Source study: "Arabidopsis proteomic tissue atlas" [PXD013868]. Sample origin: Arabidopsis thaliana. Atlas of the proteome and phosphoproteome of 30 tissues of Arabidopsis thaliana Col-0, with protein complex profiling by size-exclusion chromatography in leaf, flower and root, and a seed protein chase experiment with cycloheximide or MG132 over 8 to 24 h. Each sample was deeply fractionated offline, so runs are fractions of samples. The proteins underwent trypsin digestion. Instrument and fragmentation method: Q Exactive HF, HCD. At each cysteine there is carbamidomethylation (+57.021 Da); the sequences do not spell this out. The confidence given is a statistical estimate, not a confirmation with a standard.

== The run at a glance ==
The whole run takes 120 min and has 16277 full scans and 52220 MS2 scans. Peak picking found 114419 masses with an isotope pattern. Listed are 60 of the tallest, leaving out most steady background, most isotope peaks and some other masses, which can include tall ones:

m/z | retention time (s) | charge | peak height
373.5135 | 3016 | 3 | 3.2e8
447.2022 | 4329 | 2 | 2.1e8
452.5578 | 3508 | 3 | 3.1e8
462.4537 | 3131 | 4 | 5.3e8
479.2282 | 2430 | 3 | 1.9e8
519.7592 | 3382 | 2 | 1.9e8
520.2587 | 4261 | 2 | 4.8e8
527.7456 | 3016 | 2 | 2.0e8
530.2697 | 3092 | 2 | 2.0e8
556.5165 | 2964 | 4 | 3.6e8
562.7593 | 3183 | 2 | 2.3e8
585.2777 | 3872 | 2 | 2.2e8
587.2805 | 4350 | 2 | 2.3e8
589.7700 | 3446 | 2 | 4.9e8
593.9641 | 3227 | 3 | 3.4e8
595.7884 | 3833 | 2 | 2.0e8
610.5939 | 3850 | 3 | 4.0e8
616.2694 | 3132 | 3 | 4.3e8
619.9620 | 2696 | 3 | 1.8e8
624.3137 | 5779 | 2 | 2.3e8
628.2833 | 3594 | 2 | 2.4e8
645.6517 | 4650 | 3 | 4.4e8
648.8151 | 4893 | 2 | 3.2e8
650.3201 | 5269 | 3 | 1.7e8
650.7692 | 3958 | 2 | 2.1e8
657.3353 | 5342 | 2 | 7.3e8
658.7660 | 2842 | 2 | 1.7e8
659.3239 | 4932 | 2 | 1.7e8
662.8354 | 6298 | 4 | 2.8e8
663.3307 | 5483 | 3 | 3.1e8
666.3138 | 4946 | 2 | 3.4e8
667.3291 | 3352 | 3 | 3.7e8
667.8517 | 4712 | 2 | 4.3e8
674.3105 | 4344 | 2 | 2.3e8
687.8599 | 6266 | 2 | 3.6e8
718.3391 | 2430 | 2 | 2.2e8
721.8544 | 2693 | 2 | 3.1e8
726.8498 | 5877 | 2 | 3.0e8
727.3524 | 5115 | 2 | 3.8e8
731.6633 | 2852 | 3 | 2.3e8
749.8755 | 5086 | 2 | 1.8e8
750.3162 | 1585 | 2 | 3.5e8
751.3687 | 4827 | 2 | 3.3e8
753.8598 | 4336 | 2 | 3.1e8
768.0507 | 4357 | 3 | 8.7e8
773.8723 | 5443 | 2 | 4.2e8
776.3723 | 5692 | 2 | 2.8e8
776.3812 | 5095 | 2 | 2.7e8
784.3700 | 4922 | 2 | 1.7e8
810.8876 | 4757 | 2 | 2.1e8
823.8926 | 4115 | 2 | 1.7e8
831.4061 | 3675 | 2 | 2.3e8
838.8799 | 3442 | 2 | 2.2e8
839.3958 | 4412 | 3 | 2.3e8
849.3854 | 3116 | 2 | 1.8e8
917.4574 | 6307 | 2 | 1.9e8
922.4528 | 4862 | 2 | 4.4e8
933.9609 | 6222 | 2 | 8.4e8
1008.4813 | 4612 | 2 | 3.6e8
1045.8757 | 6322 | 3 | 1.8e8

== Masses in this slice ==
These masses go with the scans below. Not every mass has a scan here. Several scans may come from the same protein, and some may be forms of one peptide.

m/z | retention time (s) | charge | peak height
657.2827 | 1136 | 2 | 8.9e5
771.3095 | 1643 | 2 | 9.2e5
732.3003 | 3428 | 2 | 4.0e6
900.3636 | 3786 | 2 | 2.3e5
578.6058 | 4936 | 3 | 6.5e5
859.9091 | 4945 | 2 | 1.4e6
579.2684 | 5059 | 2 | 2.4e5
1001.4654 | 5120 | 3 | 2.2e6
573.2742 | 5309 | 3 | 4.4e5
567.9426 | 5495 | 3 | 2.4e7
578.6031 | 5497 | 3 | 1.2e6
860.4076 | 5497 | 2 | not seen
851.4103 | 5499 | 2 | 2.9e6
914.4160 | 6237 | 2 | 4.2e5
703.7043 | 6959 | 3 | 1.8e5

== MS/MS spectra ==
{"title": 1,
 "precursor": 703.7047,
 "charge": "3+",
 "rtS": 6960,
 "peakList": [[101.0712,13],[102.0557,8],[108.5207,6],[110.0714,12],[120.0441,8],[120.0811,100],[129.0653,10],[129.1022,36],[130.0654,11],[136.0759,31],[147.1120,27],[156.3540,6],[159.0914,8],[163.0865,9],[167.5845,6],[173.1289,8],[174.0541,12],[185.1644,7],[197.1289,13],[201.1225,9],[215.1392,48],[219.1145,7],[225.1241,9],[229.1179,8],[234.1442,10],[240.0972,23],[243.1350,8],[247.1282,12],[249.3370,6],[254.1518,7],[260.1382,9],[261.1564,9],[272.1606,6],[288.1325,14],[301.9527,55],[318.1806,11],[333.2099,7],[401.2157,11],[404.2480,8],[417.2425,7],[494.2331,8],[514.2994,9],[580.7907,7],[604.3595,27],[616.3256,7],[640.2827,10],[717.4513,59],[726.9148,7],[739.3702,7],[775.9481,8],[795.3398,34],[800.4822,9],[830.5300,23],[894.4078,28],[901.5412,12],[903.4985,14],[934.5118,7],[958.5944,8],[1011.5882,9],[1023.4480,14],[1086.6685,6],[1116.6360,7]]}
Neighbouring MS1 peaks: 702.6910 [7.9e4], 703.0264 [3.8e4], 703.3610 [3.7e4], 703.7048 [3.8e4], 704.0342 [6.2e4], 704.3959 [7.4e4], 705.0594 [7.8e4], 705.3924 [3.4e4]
Annotated peaks:
147.11  y1
234.14  y2
333.21  y3
404.25  y4
604.36  y6
717.45  y7
830.53  y8
958.59  y9
795.34  b6
894.41  b7
1023.45  b8
640.28  b10(2+)
129.10  y1-H2O
272.16  int SLA
101.07  imm Q
102.06  imm E
110.07  imm H
159.09  imm W
First choice: VHNWEEVEQQILSLAVSK
Estimated confidence: 99%
Could also be: none found
From: Haloacid dehalogenase-like hydrolase (HAD) superfamily protein (AXX17_At4g37960, A0A178V5K6)

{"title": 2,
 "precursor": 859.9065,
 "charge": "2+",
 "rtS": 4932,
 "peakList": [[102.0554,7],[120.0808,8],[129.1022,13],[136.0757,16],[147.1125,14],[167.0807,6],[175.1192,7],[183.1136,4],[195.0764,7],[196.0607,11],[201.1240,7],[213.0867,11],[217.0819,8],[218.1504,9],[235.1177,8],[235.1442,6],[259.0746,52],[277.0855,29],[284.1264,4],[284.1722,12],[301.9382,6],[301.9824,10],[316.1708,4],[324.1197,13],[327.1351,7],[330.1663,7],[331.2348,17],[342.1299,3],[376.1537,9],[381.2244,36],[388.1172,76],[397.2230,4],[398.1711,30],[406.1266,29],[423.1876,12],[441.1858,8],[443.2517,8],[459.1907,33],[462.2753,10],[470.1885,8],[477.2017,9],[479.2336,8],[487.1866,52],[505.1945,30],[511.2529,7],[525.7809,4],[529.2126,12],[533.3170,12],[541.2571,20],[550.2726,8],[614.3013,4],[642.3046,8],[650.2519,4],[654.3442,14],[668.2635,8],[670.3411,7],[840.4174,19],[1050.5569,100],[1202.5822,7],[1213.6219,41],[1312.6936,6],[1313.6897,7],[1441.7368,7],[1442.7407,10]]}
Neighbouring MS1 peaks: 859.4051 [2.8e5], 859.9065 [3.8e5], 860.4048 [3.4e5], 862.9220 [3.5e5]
Annotated peaks:
147.11  y1
284.17  y2
381.22  y3
541.26  y4
654.34  y5
840.42  y6
1050.56  y8
525.78  y8(2+)
1213.62  y9
1312.69  y10
1441.74  y11
277.09  b2
406.13  b3
505.19  b4
668.26  b5
129.10  y1-H2O
213.09  b2-CH4SO
259.07  b2-H2O
342.13  b3-CH4SO
388.12  b3-H2O
487.19  b4-H2O
650.25  b5-H2O
102.06  a1
477.20  a4
235.12  int PH
376.15  int M[Oxidation]EV
397.22  int PIW
670.34  int PIWLC
136.08  imm Y
1313.69  y10 iso1
1442.74  y11 iso1
First choice: EM[Oxidation]EVYPIWLCPHK via the M+1 peak
Estimated confidence: 99%
Could also be: none found
From: Delta(24)-sterol reductase (DIM, Q39085)

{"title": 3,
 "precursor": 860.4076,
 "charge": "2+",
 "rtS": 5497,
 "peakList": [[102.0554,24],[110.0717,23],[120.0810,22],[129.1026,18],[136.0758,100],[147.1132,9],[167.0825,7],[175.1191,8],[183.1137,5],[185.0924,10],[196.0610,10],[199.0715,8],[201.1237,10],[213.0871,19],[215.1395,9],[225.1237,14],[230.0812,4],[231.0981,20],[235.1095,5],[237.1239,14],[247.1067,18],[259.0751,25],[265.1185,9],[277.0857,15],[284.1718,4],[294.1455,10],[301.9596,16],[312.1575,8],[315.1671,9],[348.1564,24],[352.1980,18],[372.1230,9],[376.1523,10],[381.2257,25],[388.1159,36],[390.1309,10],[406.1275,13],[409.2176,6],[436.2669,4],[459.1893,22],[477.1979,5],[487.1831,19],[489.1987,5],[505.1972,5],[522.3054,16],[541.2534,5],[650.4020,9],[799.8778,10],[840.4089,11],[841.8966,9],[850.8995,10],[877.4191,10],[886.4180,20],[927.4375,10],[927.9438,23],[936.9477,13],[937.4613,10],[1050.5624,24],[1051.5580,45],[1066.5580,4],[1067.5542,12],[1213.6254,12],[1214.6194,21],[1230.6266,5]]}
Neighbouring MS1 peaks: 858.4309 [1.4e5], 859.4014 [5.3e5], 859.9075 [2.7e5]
Annotated peaks:
147.11  y1
284.17  y2
381.23  y3
541.25  y4
840.41  y6
1050.56  y8
1213.63  y9
277.09  b2
406.13  b3
505.20  b4
129.10  y1-H2O
213.09  b2-CH4SO
259.08  b2-H2O
388.12  b3-H2O
487.18  b4-H2O
102.06  a1
850.90  parent-NH3(2+)
376.15  int M[Oxidation]EV
110.07  imm H
136.08  imm Y
1051.56  y8 iso1
1214.62  y9 iso1
First choice: EM[Oxidation]EVYPIWLCPHK via the M+2 peak
Estimated confidence: 99%
Could also be: none found
From: Delta(24)-sterol reductase (DIM, Q39085)

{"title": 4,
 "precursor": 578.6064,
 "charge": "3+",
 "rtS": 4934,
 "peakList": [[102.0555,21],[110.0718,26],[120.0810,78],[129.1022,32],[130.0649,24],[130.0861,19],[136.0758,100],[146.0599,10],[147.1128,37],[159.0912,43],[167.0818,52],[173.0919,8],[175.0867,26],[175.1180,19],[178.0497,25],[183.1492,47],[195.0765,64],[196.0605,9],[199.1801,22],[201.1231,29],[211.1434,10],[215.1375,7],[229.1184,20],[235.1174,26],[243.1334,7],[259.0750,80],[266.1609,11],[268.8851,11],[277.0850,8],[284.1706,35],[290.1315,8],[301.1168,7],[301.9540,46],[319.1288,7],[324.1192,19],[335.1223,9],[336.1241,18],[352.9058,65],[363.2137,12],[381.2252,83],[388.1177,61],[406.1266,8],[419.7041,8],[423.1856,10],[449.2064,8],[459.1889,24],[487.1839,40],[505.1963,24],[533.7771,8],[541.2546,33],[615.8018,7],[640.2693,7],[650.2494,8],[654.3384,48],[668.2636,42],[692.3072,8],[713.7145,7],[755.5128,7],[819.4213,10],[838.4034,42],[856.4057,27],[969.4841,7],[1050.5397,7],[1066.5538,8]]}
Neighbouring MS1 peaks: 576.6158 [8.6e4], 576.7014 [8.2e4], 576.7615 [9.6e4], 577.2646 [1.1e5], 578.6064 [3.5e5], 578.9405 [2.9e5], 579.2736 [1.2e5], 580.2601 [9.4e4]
Annotated peaks:
147.11  y1
284.17  y2
381.23  y3
541.25  y4
654.34  y5
856.41  y6
969.48  y7
1066.55  y8
533.78  y8(2+)
277.09  b2
406.13  b3
505.20  b4
668.26  b5
129.10  y1-H2O
130.09  y1-NH3
266.16  y2-H2O
363.21  y3-H2O
259.08  b2-H2O
388.12  b3-H2O
487.18  b4-H2O
650.25  b5-H2O
102.06  a1
183.15  int PI-CO
201.12  int EV-CO
211.14  int PI
229.12  int EV
235.12  int PH
110.07  imm H
136.08  imm Y
159.09  imm W
First choice: EM[Oxidation]EVYPIW[Oxidation]LCPHK
Estimated confidence: 90%
Could also be: none found
From: Delta(24)-sterol reductase (DIM, Q39085)

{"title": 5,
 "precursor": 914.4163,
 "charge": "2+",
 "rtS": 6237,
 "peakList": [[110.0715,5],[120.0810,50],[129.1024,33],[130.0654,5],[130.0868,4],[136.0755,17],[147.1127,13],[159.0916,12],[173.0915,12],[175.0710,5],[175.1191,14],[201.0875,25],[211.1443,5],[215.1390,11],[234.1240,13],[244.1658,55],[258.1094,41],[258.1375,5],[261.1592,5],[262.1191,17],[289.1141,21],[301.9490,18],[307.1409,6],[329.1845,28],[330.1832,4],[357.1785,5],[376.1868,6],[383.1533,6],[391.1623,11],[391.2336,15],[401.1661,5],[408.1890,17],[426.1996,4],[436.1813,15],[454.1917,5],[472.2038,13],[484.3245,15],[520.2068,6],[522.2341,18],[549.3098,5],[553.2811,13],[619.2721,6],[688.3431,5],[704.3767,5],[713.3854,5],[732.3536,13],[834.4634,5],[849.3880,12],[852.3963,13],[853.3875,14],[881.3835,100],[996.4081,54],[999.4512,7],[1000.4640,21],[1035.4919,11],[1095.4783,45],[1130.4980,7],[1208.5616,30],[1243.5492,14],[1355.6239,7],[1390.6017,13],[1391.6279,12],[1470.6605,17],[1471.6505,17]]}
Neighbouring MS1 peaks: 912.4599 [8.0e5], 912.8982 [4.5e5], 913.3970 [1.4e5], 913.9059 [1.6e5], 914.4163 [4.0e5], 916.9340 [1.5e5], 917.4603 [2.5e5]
Annotated peaks:
147.11  y1
307.14  y2
408.19  y3
522.23  y4
881.38  y7
996.41  y8
1095.48  y9
1208.56  y10
1355.62  y11
1470.66  y12
201.09  b2
258.11  b3
357.18  b4
472.20  b5
619.27  b6
732.35  b7
129.10  y1-H2O
130.09  y1-NH3
391.16  y3-NH3
454.19  b5-H2O
173.09  a2
329.18  a4
261.16  int FL
376.19  int DFL
401.17  int EGVD
120.08  imm F
First choice: AEGVDFLVDPFDNTCK via the M+1 peak
Estimated confidence: 99%
Could also be: none found
From: RNA-dependent RNA polymerase 6 (RDR6, Q9SG02)

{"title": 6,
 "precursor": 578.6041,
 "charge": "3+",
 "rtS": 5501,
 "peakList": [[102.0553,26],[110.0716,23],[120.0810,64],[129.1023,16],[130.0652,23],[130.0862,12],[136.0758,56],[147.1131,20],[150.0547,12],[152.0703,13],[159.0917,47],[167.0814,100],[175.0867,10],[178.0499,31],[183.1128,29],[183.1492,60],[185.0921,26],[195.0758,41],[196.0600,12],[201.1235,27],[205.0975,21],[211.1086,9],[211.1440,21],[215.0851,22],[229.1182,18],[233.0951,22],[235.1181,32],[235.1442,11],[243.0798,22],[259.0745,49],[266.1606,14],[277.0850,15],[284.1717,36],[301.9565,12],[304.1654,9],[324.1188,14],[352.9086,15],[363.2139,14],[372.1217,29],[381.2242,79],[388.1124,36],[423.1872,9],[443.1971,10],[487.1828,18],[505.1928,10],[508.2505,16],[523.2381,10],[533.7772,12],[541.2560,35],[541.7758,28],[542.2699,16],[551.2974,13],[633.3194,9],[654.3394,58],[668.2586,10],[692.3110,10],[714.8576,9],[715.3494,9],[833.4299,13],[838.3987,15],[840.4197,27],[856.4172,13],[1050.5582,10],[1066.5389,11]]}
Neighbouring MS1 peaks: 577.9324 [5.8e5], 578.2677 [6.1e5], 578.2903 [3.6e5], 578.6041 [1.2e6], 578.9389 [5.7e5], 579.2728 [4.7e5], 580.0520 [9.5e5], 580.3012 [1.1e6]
Annotated peaks: no assignments
First choice: not identified

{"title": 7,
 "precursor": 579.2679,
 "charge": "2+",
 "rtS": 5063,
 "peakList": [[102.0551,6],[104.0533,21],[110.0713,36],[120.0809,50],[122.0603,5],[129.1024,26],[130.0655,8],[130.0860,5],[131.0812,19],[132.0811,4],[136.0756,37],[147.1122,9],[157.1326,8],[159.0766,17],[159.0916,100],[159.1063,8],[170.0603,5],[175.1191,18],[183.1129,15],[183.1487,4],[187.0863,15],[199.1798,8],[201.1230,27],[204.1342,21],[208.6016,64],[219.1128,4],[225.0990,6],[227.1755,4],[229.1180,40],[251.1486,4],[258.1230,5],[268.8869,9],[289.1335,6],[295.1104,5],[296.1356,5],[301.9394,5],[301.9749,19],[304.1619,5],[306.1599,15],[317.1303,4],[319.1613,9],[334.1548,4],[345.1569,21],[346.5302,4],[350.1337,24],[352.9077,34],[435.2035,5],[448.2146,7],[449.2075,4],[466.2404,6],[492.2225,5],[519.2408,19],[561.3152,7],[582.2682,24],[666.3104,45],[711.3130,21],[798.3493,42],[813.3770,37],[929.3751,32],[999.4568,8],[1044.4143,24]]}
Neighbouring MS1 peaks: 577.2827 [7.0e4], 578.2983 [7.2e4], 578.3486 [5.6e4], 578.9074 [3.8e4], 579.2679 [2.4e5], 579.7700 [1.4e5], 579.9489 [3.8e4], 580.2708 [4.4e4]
Annotated peaks:
147.11  y1
204.13  y2
319.16  y3
519.24  y5
666.31  y6
813.38  y7
999.46  y8
159.08  b2
345.16  b3
492.22  b4
129.10  y1-H2O
130.09  y1-NH3
131.08  a2
102.06  imm E
120.08  imm F
159.09  imm W
First choice: SAWFFAEDGK
Estimated confidence: 99%
Could also be: none found
From: RNA-dependent RNA polymerase 6 (RDR6, Q9SG02)
Probable second peptide in the scan: LDMSEFMER (2+, m/z 579.25): y1 175.12, b2 229.12, y2 304.16, y3 435.20, y4 582.27, y5 711.31, y6 798.35, y8 1044.41

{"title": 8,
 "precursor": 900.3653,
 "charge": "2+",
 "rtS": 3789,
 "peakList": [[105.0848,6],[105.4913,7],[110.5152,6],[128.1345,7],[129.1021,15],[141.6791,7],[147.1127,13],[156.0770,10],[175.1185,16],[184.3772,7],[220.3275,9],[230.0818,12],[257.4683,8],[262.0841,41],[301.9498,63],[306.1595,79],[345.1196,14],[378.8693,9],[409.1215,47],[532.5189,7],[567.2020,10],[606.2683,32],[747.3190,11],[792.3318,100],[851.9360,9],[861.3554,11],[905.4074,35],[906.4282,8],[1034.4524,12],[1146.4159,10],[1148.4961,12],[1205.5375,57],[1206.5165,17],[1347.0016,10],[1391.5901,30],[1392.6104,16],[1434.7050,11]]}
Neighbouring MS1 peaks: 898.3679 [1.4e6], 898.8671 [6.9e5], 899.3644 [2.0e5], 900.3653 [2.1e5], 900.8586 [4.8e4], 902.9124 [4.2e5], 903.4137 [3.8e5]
Annotated peaks:
175.12  y1
306.16  y2
606.27  y6
792.33  y8
905.41  y9
1034.45  y10
1148.50  y11
1205.54  y12
1391.59  y13
262.08  b2
409.12  b3
345.12  b3-CH4SO
First choice: M[Oxidation]NM[Oxidation]WGNEIGEGGADMR
Estimated confidence: 99%
Could also be: none found
From: Phosphatidylinositol 4-phosphate 5-kinase 5 (PIP5K5, Q9SLG9)

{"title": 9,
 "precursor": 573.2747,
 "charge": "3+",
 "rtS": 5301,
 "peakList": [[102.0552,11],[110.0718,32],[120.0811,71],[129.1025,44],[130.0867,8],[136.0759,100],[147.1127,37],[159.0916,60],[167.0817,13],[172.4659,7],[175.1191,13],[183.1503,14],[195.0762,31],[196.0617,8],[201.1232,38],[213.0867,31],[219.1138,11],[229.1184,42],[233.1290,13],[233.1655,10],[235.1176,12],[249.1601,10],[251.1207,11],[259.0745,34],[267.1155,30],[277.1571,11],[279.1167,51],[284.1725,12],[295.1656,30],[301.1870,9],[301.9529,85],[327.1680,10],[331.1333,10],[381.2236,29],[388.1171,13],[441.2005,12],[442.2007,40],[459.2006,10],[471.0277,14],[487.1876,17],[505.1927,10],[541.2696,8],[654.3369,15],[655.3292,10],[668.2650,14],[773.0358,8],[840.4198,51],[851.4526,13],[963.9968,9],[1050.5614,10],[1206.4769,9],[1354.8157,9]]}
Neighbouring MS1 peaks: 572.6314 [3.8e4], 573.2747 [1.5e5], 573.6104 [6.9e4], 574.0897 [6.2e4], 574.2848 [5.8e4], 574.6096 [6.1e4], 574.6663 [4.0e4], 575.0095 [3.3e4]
Compared with scan 4, the neutral mass is about 16.00 Da lighter. The peaks in common include scan 4's b4, b5, y1, y2, y3 and y5. Shifted by that mass: scan 4's y6 to 840.42, y8 to 1050.56.
Annotated peaks:
147.11  y1
284.17  y2
381.22  y3
654.34  y5
840.42  y6
1050.56  y8
505.19  b4
668.27  b5
129.10  y1-H2O
130.09  y1-NH3
213.09  b2-CH4SO
259.07  b2-H2O
388.12  b3-H2O
441.20  b4-CH4SO
487.19  b4-H2O
102.06  a1
110.07  imm H
136.08  imm Y
159.09  imm W
First choice: EM[Oxidation]EVYPIWLCPHK
Estimated confidence: 99%
Could also be: none found
From: Delta(24)-sterol reductase (DIM, Q39085)

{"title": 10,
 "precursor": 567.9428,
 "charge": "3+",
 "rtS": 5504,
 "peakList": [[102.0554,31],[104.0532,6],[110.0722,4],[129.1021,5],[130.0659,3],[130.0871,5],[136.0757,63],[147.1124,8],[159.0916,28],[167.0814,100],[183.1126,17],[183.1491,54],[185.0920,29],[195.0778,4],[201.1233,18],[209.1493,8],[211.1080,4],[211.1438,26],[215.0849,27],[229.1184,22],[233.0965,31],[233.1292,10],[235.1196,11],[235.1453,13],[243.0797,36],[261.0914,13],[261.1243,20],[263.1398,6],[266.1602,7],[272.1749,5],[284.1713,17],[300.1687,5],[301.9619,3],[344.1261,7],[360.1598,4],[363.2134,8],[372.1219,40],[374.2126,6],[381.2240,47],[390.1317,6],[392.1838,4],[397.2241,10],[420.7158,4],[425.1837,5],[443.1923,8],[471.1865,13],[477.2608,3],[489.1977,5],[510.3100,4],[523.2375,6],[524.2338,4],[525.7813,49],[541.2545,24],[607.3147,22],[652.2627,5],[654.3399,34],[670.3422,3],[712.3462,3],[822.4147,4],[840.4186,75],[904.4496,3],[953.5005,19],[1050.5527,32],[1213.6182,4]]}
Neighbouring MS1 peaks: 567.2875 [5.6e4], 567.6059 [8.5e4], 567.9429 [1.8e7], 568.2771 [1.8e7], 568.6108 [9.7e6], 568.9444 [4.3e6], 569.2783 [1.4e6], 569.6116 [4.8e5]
Relative to scan 9, this peptide measures about 16.00 Da lighter. The peaks in common include that scan's y1, y2, y3, y5, y6 and y8. Moved by the same mass: that scan's b4 to 489.20, b5 to 652.26.
Annotated peaks:
147.11  y1
284.17  y2
381.22  y3
541.25  y4
654.34  y5
840.42  y6
420.72  y6(2+)
953.50  y7
1050.55  y8
525.78  y8(2+)
1213.62  y9
607.31  y9(2+)
261.09  b2
390.13  b3
489.20  b4
652.26  b5
129.10  y1-H2O
130.09  y1-NH3
266.16  y2-H2O
363.21  y3-H2O
524.23  y4-NH3
243.08  b2-H2O
372.12  b3-H2O
471.19  b4-H2O
102.06  a1
233.10  a2
183.15  int PI-CO
201.12  int EV-CO
211.11  int EV-H2O
211.14  int PI
229.12  int EV
233.13  int YP-CO
235.12  int PH
235.15  int VY-CO
261.12  int YP
263.14  int VY
272.17  int IW-CO
300.17  int IW
360.16  int MEV
392.18  int EVY
397.22  int PIW
510.31  int PIWL
670.34  int PIWLC
104.05  imm M
110.07  imm H
136.08  imm Y
159.09  imm W
First choice: EMEVYPIWLCPHK
Estimated confidence: 99%
Could also be: none found
From: Delta(24)-sterol reductase (DIM, Q39085)

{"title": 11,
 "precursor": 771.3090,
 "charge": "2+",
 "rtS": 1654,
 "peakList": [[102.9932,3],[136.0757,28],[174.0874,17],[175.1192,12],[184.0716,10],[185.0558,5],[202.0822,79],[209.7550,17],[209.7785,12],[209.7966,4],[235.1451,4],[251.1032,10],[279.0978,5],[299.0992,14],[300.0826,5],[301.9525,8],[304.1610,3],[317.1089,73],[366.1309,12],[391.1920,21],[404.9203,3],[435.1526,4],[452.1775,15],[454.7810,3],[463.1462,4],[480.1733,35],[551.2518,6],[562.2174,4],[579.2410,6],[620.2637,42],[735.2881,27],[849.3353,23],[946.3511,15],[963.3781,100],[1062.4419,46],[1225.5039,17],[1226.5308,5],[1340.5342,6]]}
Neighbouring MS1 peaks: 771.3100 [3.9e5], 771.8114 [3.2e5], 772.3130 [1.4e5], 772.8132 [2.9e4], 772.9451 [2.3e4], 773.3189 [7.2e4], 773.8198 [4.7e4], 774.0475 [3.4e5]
Annotated peaks:
175.12  y1
304.16  y2
391.19  y3
620.26  y6
735.29  y7
849.34  y8
963.38  y9
1062.44  y10
1225.50  y11
1340.53  y12
202.08  b2
317.11  b3
480.17  b4
579.24  b5
946.35  y9-NH3
184.07  b2-H2O
185.06  b2-NH3
299.10  b3-H2O
300.08  b3-NH3
463.15  b4-NH3
562.22  b5-NH3
174.09  a2
452.18  a4
251.10  int DY-CO
279.10  int DY
366.13  int SDY
136.08  imm Y
First choice: NSDYVNNDGGDSER
Estimated confidence: 99%
Could also be: none found
From: Chaperone protein dnaJ 1, mitochondrial (ATJ1, Q38813)

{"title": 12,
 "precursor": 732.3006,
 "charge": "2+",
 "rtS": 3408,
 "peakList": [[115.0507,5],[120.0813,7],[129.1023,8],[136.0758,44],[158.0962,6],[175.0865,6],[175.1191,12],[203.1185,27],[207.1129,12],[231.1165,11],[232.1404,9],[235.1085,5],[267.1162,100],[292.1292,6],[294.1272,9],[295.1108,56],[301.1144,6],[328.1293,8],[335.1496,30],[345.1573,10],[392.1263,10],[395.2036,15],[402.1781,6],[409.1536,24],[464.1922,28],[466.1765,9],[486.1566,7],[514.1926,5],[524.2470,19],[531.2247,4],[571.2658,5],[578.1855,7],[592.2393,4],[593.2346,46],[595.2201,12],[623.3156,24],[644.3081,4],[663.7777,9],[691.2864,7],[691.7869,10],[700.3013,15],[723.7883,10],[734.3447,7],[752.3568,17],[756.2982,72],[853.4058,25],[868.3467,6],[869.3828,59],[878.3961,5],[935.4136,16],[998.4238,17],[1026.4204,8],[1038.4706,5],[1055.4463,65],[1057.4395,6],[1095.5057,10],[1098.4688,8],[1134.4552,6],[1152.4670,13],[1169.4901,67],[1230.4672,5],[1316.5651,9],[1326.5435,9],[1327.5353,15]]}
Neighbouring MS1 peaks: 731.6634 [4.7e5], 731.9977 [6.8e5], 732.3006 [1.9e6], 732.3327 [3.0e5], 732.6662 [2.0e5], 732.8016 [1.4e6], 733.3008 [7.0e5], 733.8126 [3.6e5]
Annotated peaks:
175.12  y1
335.15  y2
464.19  y3
593.23  y4
756.30  y5
869.38  y6
998.42  y7
1055.45  y8
1169.49  y9
1316.57  y10
295.11  b2
409.15  b3
466.18  b4
595.22  b5
1152.47  y9-NH3
345.16  b3-CH4SO
392.13  b3-NH3
402.18  b4-CH4SO
578.19  b5-NH3
644.31  b6-CH4SO
267.12  a2
700.30  parent-CH4SO(2+)
723.79  parent-NH3(2+)
301.11  int NGE
120.08  imm F
136.08  imm Y
First choice: M[Oxidation]FNGELYEECR
Estimated confidence: 99%
Could also be: none found
From: Delta(24)-sterol reductase (DIM, Q39085)
Probable second peptide in the scan: KPESEYGSGYGGQTEVEYGR (3+, m/z 731.66): y2 232.14, y3 395.20, y4 524.25, y5 623.32, y6 752.36, y7 853.41, b9 935.41, y10 1095.51, b10 1098.47

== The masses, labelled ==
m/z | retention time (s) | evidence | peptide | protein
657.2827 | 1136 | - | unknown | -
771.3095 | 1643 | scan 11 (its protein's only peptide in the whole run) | NSDYVNNDGGDSER | ATJ1 (rests on one peptide)
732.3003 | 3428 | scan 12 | M[Oxidation]FNGELYEECR | DIM
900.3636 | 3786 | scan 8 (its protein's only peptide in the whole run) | M[Oxidation]NM[Oxidation]WGNEIGEGGADMR | PIP5K5 (rests on one peptide)
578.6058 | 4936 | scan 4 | EM[Oxidation]EVYPIW[Oxidation]LCPHK | DIM
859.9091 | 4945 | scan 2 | EM[Oxidation]EVYPIWLCPHK via the M+1 peak | DIM
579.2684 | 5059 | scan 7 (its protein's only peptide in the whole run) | SAWFFAEDGK | RDR6 (rests on one peptide)
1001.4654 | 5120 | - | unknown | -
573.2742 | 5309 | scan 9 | EM[Oxidation]EVYPIWLCPHK | DIM
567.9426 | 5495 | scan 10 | EMEVYPIWLCPHK | DIM
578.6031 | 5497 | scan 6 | unknown | -
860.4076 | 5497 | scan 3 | EM[Oxidation]EVYPIWLCPHK via the M+2 peak | DIM
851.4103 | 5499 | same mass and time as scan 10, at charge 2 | EMEVYPIWLCPHK | DIM
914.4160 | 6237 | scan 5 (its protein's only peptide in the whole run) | AEGVDFLVDPFDNTCK via the M+1 peak | RDR6 (rests on one peptide)
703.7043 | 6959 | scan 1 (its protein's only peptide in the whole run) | VHNWEEVEQQILSLAVSK | Haloacid dehalogenase-like hydrolase (HAD) superfamily protein (A0A178V5K6) (rests on one peptide)

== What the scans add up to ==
- Scans 2, 3, 4, 9, 10 and 12: 2 peptides of Delta(24)-sterol reductase (DIM, Q39085). These scans cover residues 412-424 and 509-519 of its 561 residues.
- Scans 5 and 7: 2 peptides of RNA-dependent RNA polymerase 6 (RDR6, Q9SG02). These scans cover residues 154-169 and 518-527 of its 1196 residues.